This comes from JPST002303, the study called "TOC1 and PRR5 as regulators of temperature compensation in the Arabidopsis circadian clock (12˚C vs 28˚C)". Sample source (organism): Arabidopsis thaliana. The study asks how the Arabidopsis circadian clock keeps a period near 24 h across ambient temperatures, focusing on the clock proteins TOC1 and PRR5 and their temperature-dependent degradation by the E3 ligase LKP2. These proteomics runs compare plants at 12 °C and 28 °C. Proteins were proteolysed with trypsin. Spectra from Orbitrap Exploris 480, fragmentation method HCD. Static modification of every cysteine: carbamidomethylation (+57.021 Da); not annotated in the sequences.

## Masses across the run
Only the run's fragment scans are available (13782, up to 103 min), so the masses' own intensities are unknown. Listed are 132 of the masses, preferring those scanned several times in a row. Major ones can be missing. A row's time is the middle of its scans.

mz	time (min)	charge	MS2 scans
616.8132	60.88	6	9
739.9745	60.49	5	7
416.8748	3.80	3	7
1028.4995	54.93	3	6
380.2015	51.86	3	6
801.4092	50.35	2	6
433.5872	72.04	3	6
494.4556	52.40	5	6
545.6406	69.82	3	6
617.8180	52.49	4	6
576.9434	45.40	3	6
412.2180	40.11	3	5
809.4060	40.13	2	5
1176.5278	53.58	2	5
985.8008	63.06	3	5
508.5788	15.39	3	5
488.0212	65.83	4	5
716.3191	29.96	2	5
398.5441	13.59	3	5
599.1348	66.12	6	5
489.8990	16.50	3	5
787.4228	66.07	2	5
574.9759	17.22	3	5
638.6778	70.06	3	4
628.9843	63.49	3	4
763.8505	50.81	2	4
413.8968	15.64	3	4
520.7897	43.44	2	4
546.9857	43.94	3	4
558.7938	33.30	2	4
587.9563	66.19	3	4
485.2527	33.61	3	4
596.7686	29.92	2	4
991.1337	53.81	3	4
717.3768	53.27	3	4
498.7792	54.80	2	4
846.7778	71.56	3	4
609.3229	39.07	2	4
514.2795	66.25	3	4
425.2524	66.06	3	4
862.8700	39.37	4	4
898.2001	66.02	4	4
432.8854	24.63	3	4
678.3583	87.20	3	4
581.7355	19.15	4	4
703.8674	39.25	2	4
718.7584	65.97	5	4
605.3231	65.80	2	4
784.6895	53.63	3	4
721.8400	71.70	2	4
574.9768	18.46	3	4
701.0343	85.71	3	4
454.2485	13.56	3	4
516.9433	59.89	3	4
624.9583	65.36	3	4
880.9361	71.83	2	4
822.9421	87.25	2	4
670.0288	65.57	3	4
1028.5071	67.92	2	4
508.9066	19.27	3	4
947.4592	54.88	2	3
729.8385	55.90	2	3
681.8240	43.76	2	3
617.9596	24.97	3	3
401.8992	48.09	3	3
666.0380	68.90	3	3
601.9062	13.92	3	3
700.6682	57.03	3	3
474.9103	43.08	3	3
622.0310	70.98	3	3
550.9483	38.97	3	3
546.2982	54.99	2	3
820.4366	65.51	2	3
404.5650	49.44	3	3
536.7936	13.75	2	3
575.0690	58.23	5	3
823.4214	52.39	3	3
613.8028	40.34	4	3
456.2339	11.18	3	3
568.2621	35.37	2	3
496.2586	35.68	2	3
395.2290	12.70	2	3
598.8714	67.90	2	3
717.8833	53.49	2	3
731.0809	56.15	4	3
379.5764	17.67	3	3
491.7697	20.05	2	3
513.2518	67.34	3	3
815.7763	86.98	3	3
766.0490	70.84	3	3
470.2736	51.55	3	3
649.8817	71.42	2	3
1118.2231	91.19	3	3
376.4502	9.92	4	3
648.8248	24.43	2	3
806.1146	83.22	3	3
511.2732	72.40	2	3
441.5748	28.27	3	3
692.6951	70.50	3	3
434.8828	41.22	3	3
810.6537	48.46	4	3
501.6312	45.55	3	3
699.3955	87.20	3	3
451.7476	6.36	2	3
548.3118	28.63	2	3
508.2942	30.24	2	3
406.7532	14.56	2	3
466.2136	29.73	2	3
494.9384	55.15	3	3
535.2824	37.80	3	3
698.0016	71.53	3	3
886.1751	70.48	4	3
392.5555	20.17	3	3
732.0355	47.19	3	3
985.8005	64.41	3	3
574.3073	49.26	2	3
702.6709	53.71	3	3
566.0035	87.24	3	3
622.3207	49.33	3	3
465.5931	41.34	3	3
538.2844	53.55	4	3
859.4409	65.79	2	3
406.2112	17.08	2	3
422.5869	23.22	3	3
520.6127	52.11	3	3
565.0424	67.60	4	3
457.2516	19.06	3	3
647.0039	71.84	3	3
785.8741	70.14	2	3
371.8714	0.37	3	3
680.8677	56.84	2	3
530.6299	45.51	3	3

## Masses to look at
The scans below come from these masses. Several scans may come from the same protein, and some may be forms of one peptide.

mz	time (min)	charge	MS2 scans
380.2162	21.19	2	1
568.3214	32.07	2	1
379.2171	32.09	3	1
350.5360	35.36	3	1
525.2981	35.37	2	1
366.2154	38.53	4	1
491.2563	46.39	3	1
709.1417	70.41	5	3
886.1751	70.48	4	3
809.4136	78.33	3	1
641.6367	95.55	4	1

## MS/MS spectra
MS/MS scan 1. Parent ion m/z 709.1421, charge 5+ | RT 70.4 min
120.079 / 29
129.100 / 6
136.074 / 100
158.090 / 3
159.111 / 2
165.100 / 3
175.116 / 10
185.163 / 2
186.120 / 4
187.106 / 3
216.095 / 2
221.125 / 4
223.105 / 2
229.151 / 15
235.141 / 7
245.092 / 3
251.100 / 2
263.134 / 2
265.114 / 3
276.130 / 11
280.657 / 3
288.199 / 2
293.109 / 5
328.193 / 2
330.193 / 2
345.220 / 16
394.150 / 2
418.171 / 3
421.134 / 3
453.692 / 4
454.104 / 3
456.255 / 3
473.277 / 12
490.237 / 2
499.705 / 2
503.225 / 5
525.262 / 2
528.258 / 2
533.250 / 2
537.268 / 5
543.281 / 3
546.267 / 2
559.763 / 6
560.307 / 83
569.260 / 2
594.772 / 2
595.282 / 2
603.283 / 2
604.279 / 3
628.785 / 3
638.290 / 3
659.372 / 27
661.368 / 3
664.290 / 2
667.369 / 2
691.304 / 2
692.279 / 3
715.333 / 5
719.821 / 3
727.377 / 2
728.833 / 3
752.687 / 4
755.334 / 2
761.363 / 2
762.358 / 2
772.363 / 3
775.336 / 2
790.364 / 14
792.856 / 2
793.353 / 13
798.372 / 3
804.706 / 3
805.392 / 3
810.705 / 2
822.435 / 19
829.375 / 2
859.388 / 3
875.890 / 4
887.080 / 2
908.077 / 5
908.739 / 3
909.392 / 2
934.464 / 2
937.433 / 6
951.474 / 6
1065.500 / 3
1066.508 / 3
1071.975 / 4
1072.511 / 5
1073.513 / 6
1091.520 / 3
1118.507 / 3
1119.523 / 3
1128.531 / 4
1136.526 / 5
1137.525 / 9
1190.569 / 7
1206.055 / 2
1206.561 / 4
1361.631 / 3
Fragment ions:
* 175.116 = y1 +R
* 288.199 = y2 +L
* 345.220 = y3 +G
* 473.277 = y4 +Q
* 560.307 = y5 +S
* 280.657 = y5++
* 659.372 = y6 +V
* 330.193 = y6++
* 822.435 = y7 +Y
* 951.474 = y8 +E
* 1119.523 = y31+++
* 186.120 = b2 +GK
* 604.279 = b6
* 691.304 = b7 +S
* 790.364 = b8 +V
* 937.433 = b9 +F
* 1065.500 = b10 +Q
* 533.250 = b10++
* 1136.526 = b11 +A
* 158.090 = y1-NH3
* 328.193 = y3-NH3
* 456.255 = y4-NH3
* 543.281 = y5-NH3
* 934.464 = y8-NH3
* 1072.511 = y20-H2O++
* 772.363 = b8-H2O
* 1118.507 = b11-H2O
* 559.763 = b11-H2O++
* 1206.055 = b24-NH3++
* 159.111 = int. SV-CO
* 187.106 = int. SV
* 216.095 = int. SQ
* 223.105 = int. SY-CO
* 235.141 = int. YV-CO
* 245.092 = int. PM(+15.99)
* 251.100 = int. SY
* 263.134 = int. YV
* 265.114 = int. YE-CO
* 276.130 = int. FQ
* 293.109 = int. YE
* 120.079 = immonium F
* 136.074 = immonium Y
* 1066.508 = b10 isotope
* 1206.561 = b24-NH3++ isotope
Matches:
  GKGM(+15.99)VDSVFQAPM(+15.99)GTGTHHAVLSSYEYVSQGLR (0.98)
Protein: Ribulose bisphosphate carboxylase/oxygenase activase, chloroplastic (RCA, P10896)

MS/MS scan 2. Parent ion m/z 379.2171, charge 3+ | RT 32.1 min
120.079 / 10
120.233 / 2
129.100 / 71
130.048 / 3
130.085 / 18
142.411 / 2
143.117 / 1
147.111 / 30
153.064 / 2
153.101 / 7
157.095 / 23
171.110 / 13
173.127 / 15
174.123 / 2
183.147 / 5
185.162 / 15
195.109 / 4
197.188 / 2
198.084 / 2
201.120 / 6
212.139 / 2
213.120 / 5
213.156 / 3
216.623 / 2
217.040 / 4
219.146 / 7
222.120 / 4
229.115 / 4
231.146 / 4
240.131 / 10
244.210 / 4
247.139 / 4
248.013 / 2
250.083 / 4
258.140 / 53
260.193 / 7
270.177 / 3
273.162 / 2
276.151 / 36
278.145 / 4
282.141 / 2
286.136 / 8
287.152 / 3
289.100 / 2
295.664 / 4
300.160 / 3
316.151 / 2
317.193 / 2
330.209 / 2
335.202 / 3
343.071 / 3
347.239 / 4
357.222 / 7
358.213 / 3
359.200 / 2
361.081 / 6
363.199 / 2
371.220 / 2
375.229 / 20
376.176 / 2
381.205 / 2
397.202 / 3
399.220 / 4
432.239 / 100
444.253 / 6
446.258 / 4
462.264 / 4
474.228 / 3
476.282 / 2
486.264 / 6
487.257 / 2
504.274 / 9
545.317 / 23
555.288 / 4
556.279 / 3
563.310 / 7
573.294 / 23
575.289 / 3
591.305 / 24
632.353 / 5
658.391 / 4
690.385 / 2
Fragment ions:
* 147.111 = y1 +K
* 276.151 = y2 +E
* 432.239 = y4 +GV
* 216.623 = y4++
* 545.317 = y5 +L
* 273.162 = y5++
* 632.353 = y6 +S
* 504.274 = b4
* 591.305 = b5 +S
* 381.205 = b7++ +LG
* 129.100 = y1-H2O
* 130.085 = y1-NH3
* 258.140 = y2-H2O
* 357.222 = b3-H2O
* 486.264 = b4-H2O
* 573.294 = b5-H2O
* 287.152 = b5-H2O++
* 347.239 = a3
* 476.282 = a4
* 563.310 = a5
* 143.117 = int. LG-CO
* 157.095 = int. GV
* 171.110 = int. LG
* 173.127 = int. SL-CO
* 201.120 = int. SL
* 219.146 = int. FV-CO
* 229.115 = int. VE
* 247.139 = int. FV
* 270.177 = int. LGV
* 286.136 = int. GVE
* 399.220 = int. LGVE
* 120.079 = immonium F
Matches:
  KFVESLGVEK (0.99)
Protein: Ribulose bisphosphate carboxylase/oxygenase activase, chloroplastic (RCA, P10896)

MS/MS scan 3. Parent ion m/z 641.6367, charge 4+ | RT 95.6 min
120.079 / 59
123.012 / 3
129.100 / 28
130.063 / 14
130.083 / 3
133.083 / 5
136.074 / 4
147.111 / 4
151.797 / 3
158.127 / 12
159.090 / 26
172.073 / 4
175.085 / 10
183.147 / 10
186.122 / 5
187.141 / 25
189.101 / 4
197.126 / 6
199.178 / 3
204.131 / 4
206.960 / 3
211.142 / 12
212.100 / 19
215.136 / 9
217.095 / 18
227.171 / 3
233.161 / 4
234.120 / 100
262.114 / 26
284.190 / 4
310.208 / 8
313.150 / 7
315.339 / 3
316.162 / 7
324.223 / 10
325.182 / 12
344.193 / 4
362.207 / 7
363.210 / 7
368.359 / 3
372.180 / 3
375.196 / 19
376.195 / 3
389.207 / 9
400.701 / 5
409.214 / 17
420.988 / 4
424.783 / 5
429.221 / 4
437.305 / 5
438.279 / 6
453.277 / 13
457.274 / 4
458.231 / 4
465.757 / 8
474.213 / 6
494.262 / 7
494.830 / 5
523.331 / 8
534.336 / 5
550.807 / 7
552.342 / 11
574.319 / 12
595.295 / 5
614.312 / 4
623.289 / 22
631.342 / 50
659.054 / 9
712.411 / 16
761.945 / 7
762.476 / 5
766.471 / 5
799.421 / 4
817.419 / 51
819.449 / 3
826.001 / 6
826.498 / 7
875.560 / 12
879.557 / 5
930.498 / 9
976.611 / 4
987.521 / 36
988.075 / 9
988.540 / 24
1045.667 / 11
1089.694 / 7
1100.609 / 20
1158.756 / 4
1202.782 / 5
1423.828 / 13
Fragment ions:
* 147.111 = y1 +K
* 204.131 = y2 +G
* 389.207 = y4 +GQ
* 574.319 = y6 +GK
* 631.342 = y7 +G
* 817.419 = y8 +W
* 409.214 = y8++
* 930.498 = y9 +I
* 465.757 = y9++
* 987.521 = y10 +G
* 494.262 = y10++
* 1100.609 = y11 +L
* 550.807 = y11++
* 1423.828 = y14 +PLI
* 712.411 = y14++
* 761.945 = y15++ +V
* 826.001 = y16++ +K
* 988.075 = y19++ +PNI
* 659.054 = y19+++
* 262.114 = b2 +NF
* 375.196 = b3 +L
* 129.100 = y1-H2O
* 130.083 = y1-NH3
* 186.122 = y2-H2O
* 372.180 = y4-NH3
* 614.312 = y7-NH3
* 400.701 = y8-NH3++
* 458.231 = b4-H2O
* 234.120 = a2
* 183.147 = int. LP-CO
* 187.141 = int. LT-CO
* 197.126 = int. VP
* 199.178 = int. LI-CO
* 211.142 = int. LP
* 212.100 = int. PN
* 215.136 = int. LT
* 227.171 = int. LI
* 310.208 = int. VPL
* 324.223 = int. PLI
* 325.182 = int. LPN
* 429.221 = int. WGGK
* 437.305 = int. PLIL
* 453.277 = int. PNIK
* 552.342 = int. PNIKV
* 120.079 = immonium F
* 159.090 = immonium W
* 826.498 = y16++ isotope
Matches:
  NFLTLPNIKVPLILGIWGGKGQGK (0.99)
Protein: Ribulose bisphosphate carboxylase/oxygenase activase, chloroplastic (RCA, P10896)

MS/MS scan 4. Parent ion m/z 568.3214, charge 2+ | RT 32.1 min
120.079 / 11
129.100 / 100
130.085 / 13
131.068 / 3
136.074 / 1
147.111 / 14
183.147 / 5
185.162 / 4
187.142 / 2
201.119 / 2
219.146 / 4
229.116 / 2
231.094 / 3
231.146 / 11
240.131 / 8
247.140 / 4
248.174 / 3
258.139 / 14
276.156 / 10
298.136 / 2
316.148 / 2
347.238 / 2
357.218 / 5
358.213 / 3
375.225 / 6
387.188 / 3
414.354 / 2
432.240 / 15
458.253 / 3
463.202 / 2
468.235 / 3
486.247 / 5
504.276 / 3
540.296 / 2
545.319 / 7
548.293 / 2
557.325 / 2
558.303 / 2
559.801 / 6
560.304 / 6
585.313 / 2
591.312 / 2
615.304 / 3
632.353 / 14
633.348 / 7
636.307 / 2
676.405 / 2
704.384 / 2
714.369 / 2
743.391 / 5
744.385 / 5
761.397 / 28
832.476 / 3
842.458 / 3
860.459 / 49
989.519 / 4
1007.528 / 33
The same neutral mass as scan 2, at another charge and at about the same time. Recurring here: scan 2's b4, b5, y1, y2, y4, y5 and y6.
Fragment ions:
* 147.111 = y1 +K
* 276.156 = y2 +E
* 375.225 = y3 +V
* 432.240 = y4 +G
* 545.319 = y5 +L
* 632.353 = y6 +S
* 761.397 = y7 +E
* 860.459 = y8 +V
* 1007.528 = y9 +F
* 504.276 = b4
* 591.312 = b5 +S
* 704.384 = b6 +L
* 989.519 = b9 +GVE
* 129.100 = y1-H2O
* 130.085 = y1-NH3
* 258.139 = y2-H2O
* 743.391 = y7-H2O
* 842.458 = y8-H2O
* 357.218 = b3-H2O
* 358.213 = b3-NH3
* 744.385 = b7-NH3
* 248.174 = a2
* 347.238 = a3
* 559.801 = parent-NH3++
* 219.146 = int. FV-CO
* 229.116 = int. VE
* 247.140 = int. FV
* 298.136 = int. VES-H2O
* 316.148 = int. VES
* 120.079 = immonium F
* 560.304 = parent-NH3++ isotope
Matches:
  KFVESLGVEK (0.99)
Protein: Ribulose bisphosphate carboxylase/oxygenase activase, chloroplastic (RCA, P10896)

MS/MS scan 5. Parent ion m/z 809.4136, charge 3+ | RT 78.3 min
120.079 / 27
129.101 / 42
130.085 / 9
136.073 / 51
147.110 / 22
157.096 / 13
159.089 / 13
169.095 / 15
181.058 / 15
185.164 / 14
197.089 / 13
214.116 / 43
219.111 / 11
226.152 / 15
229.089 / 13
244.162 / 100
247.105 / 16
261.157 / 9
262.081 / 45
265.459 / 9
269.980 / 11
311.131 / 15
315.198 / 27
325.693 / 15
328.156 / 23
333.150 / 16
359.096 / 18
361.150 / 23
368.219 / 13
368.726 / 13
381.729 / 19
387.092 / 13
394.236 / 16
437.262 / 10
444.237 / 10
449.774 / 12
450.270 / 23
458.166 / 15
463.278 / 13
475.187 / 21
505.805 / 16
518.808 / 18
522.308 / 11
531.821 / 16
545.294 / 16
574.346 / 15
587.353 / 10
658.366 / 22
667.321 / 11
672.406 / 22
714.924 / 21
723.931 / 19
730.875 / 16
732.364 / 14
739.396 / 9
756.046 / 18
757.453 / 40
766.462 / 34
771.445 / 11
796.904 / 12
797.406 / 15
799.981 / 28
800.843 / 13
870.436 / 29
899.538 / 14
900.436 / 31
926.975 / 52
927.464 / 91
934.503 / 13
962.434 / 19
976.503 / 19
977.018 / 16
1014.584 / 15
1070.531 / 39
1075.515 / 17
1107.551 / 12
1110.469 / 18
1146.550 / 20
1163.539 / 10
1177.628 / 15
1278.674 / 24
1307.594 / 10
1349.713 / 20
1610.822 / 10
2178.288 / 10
Fragment ions:
* 147.110 = y1 +K
* 244.162 = y2 +P
* 315.198 = y3 +A
* 444.237 = y4 +E
* 545.294 = y5 +T
* 658.366 = y6 +L
* 771.445 = y7 +L
* 899.538 = y8 +K
* 450.270 = y8++
* 1014.584 = y9 +D
* 1177.628 = y10 +Y
* 1278.674 = y11 +T
* 1349.713 = y12 +A
* 739.396 = y13++ +Q
* 796.904 = y14++ +D
* 870.436 = y15++ +F
* 926.975 = y16++ +L
* 976.503 = y17++ +V
* 214.116 = b2 +VN
* 328.156 = b3 +N
* 475.187 = b4 +M(+15.99)
* 129.101 = y1-H2O
* 130.085 = y1-NH3
* 226.152 = y2-H2O
* 730.875 = y13-NH3++
* 197.089 = b2-NH3
* 311.131 = b3-NH3
* 458.166 = b4-NH3
* 361.150 = int. NM(+15.99)V
* 120.079 = immonium F
* 136.073 = immonium Y
* 797.406 = y14++ isotope
Matches:
  VNNM(+15.99)VLFDQATYDKLLTEAPK (0.99)
Protein: Small ribosomal subunit protein eS25w (RPS25E, Q9T029)

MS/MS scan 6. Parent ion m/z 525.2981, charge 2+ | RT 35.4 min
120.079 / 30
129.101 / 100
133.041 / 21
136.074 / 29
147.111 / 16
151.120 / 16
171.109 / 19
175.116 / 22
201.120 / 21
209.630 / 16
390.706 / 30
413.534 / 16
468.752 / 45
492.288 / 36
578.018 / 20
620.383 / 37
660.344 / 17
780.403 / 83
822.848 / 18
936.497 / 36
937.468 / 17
Fragment ions:
* 175.116 = y1 +R
* 492.288 = y4 +GIF
* 620.383 = y5 +K
* 780.403 = y6 +C
* 390.706 = y6++
* 936.497 = y8 +GV
* 468.752 = y8++
* 171.109 = b2 +IG
* 120.079 = immonium F
* 133.041 = immonium C(cam)
Matches:
  IGVCKGIFR (0.99)
Protein: Ribulose bisphosphate carboxylase/oxygenase activase, chloroplastic (RCA, P10896)

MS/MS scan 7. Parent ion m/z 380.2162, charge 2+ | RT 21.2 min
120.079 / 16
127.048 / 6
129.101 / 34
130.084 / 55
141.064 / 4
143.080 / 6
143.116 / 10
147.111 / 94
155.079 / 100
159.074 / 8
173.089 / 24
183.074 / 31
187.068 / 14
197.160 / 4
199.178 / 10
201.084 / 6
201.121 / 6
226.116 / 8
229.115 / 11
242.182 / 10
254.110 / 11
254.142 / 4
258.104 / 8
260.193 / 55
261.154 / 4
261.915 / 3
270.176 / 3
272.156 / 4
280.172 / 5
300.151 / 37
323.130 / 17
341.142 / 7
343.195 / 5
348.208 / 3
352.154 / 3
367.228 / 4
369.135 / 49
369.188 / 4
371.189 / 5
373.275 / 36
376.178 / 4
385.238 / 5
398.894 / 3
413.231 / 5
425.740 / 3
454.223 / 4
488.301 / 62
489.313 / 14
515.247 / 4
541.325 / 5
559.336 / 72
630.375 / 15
Fragment ions:
* 147.111 = y1 +K
* 260.193 = y2 +I
* 373.275 = y3 +L
* 488.301 = y4 +D
* 559.336 = y5 +A
* 280.172 = y5++
* 630.375 = y6 +A
* 201.084 = b2 +EA
* 129.101 = y1-H2O
* 130.084 = y1-NH3
* 242.182 = y2-H2O
* 541.325 = y5-H2O
* 183.074 = b2-H2O
* 254.110 = b3-H2O
* 369.135 = b4-H2O
* 173.089 = a2
* 143.080 = int. AA
* 159.074 = int. AD-CO
* 187.068 = int. AD
* 201.121 = int. DL-CO
* 229.115 = int. DL
* 258.104 = int. AAD
* 300.151 = int. ADL
* 371.189 = int. AADL
* 413.231 = int. ADLI
Matches:
  EAADLIK (0.99)
Protein: Ribulose bisphosphate carboxylase/oxygenase activase, chloroplastic (RCA, P10896)

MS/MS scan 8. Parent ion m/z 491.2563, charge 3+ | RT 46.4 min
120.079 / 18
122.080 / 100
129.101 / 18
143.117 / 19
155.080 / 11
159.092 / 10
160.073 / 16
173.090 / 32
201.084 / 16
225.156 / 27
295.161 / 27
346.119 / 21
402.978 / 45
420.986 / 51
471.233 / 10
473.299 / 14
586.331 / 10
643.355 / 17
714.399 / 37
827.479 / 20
Fragment ions:
* 643.355 = y5
* 714.399 = y6 +A
* 827.479 = y7 +I
* 201.084 = b2 +AE
* 129.101 = y1-H2O
* 173.090 = a2
* 159.092 = immonium W
Matches:
  AETEDVIAGWRPK (0.90)
Protein: Glutathione S-transferase DHAR3, chloroplastic (DHAR3, Q8LE52)

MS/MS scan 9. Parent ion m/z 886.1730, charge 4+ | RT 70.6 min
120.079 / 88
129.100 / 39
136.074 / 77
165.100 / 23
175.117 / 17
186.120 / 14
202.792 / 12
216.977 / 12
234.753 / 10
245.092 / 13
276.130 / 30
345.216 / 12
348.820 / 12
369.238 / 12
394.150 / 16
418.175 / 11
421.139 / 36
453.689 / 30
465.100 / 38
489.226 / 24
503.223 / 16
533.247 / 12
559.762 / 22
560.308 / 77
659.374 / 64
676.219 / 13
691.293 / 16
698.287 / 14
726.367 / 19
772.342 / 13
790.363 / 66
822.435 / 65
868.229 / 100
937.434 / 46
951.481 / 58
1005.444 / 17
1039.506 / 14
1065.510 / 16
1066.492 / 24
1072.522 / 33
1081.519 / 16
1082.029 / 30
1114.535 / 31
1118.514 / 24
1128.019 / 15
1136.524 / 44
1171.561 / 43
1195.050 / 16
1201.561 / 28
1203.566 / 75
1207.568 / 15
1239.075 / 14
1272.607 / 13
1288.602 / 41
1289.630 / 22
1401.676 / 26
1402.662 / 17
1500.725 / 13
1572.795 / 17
The same neutral mass as scan 1, in a different charge state and at about the same time. Recurring here: that scan's b10++, b11, y1, y3, y5, y6, y7 and y8.
Fragment ions:
* 175.117 = y1 +R
* 345.216 = y3 +GL
* 560.308 = y5 +SQ
* 659.374 = y6 +V
* 822.435 = y7 +Y
* 951.481 = y8 +E
* 1114.535 = y9 +Y
* 1201.561 = y10 +S
* 1288.602 = y11 +S
* 1401.676 = y12 +L
* 1500.725 = y13 +V
* 1081.519 = y20++
* 1203.566 = y22++ +PM(+15.99)
* 1239.075 = y23++ +A
* 186.120 = b2 +GK
* 691.293 = b7
* 790.363 = b8 +V
* 937.434 = b9 +F
* 533.247 = b10++ +Q
* 1136.524 = b11 +A
* 1066.492 = b30+++
* 1072.522 = y20-H2O++
* 1171.561 = y22-CH4SO++
* 1195.050 = y22-NH3++
* 726.367 = b8-CH4SO
* 772.342 = b8-H2O
* 1118.514 = b11-H2O
* 559.762 = b11-H2O++
* 245.092 = int. PM(+15.99)
* 276.130 = int. FQ
* 120.079 = immonium F
* 136.074 = immonium Y
* 1082.029 = y20++ isotope
Matches:
  GKGM(+15.99)VDSVFQAPM(+15.99)GTGTHHAVLSSYEYVSQGLR (0.99)
Protein: Ribulose bisphosphate carboxylase/oxygenase activase, chloroplastic (RCA, P10896)

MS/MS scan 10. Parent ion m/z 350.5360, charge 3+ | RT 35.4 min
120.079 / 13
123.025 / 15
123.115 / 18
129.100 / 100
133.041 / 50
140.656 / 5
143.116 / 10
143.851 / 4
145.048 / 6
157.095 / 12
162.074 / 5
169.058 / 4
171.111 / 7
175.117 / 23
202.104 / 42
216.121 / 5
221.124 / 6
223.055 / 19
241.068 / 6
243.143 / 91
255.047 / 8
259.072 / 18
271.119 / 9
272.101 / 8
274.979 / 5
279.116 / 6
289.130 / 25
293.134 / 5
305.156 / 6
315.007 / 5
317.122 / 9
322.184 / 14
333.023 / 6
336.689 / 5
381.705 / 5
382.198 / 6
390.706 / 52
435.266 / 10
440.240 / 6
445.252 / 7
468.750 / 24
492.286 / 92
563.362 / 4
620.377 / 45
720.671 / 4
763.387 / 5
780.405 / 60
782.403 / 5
Same neutral mass as scan 6, in a different charge state and at about the same time. The peaks in common include that scan's b2, y1, y4, y5, y6, y6++ and y8++.
Fragment ions:
* 175.117 = y1 +R
* 322.184 = y2 +F
* 435.266 = y3 +I
* 492.286 = y4 +G
* 620.377 = y5 +K
* 780.405 = y6 +C
* 390.706 = y6++
* 440.240 = y7++ +V
* 468.750 = y8++ +G
* 171.111 = b2 +IG
* 305.156 = y2-NH3
* 763.387 = y6-NH3
* 382.198 = y6-NH3++
* 143.116 = a2
* 129.100 = int. GV-CO
* 157.095 = int. GV
* 289.130 = int. CK
* 317.122 = int. GVC
* 120.079 = immonium F
* 133.041 = immonium C(cam)
Matches:
  IGVCKGIFR (0.99)
Protein: Ribulose bisphosphate carboxylase/oxygenase activase, chloroplastic (RCA, P10896)

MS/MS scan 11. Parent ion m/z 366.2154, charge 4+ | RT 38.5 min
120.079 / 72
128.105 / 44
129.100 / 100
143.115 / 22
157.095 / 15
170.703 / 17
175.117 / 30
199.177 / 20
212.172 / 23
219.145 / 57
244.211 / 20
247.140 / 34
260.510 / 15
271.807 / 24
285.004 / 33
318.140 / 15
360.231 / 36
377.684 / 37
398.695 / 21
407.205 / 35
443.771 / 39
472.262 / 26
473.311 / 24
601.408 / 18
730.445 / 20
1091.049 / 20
Fragment ions:
* 175.117 = y1 +R
* 360.231 = y3 +GK
* 473.311 = y4 +I
* 601.408 = y5 +K
* 730.445 = y6 +E
* 443.771 = y8++ +GV
* 247.140 = b2 +FV
* 219.145 = a2
* 129.100 = int. GV-CO
* 157.095 = int. GV
* 120.079 = immonium F
Matches:
  FVESLGVEKIGKR (0.99)
Protein: Ribulose bisphosphate carboxylase/oxygenase activase, chloroplastic (RCA, P10896)

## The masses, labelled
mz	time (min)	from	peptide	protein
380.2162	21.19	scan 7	EAADLIK	RCA
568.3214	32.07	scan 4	KFVESLGVEK	RCA
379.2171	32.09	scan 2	KFVESLGVEK	RCA
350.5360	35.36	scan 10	IGVCKGIFR	RCA
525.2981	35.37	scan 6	IGVCKGIFR	RCA
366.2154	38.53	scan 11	FVESLGVEKIGKR	RCA
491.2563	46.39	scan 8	AETEDVIAGWRPK	DHAR3
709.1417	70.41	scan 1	GKGM(+15.99)VDSVFQAPM(+15.99)GTGTHHAVLSSYEYVSQGLR	RCA
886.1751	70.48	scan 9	GKGM(+15.99)VDSVFQAPM(+15.99)GTGTHHAVLSSYEYVSQGLR	RCA
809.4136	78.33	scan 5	VNNM(+15.99)VLFDQATYDKLLTEAPK	RPS25E
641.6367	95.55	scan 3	NFLTLPNIKVPLILGIWGGKGQGK	RCA

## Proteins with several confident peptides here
- Scans 1, 2, 3, 4, 6, 7, 9, 10 and 11: 6 peptides of Ribulose bisphosphate carboxylase/oxygenase activase, chloroplastic (RCA, P10896). These scans cover residues 88-120, 148-171, 212-218, 313-321 and 359-372 of its 474 residues.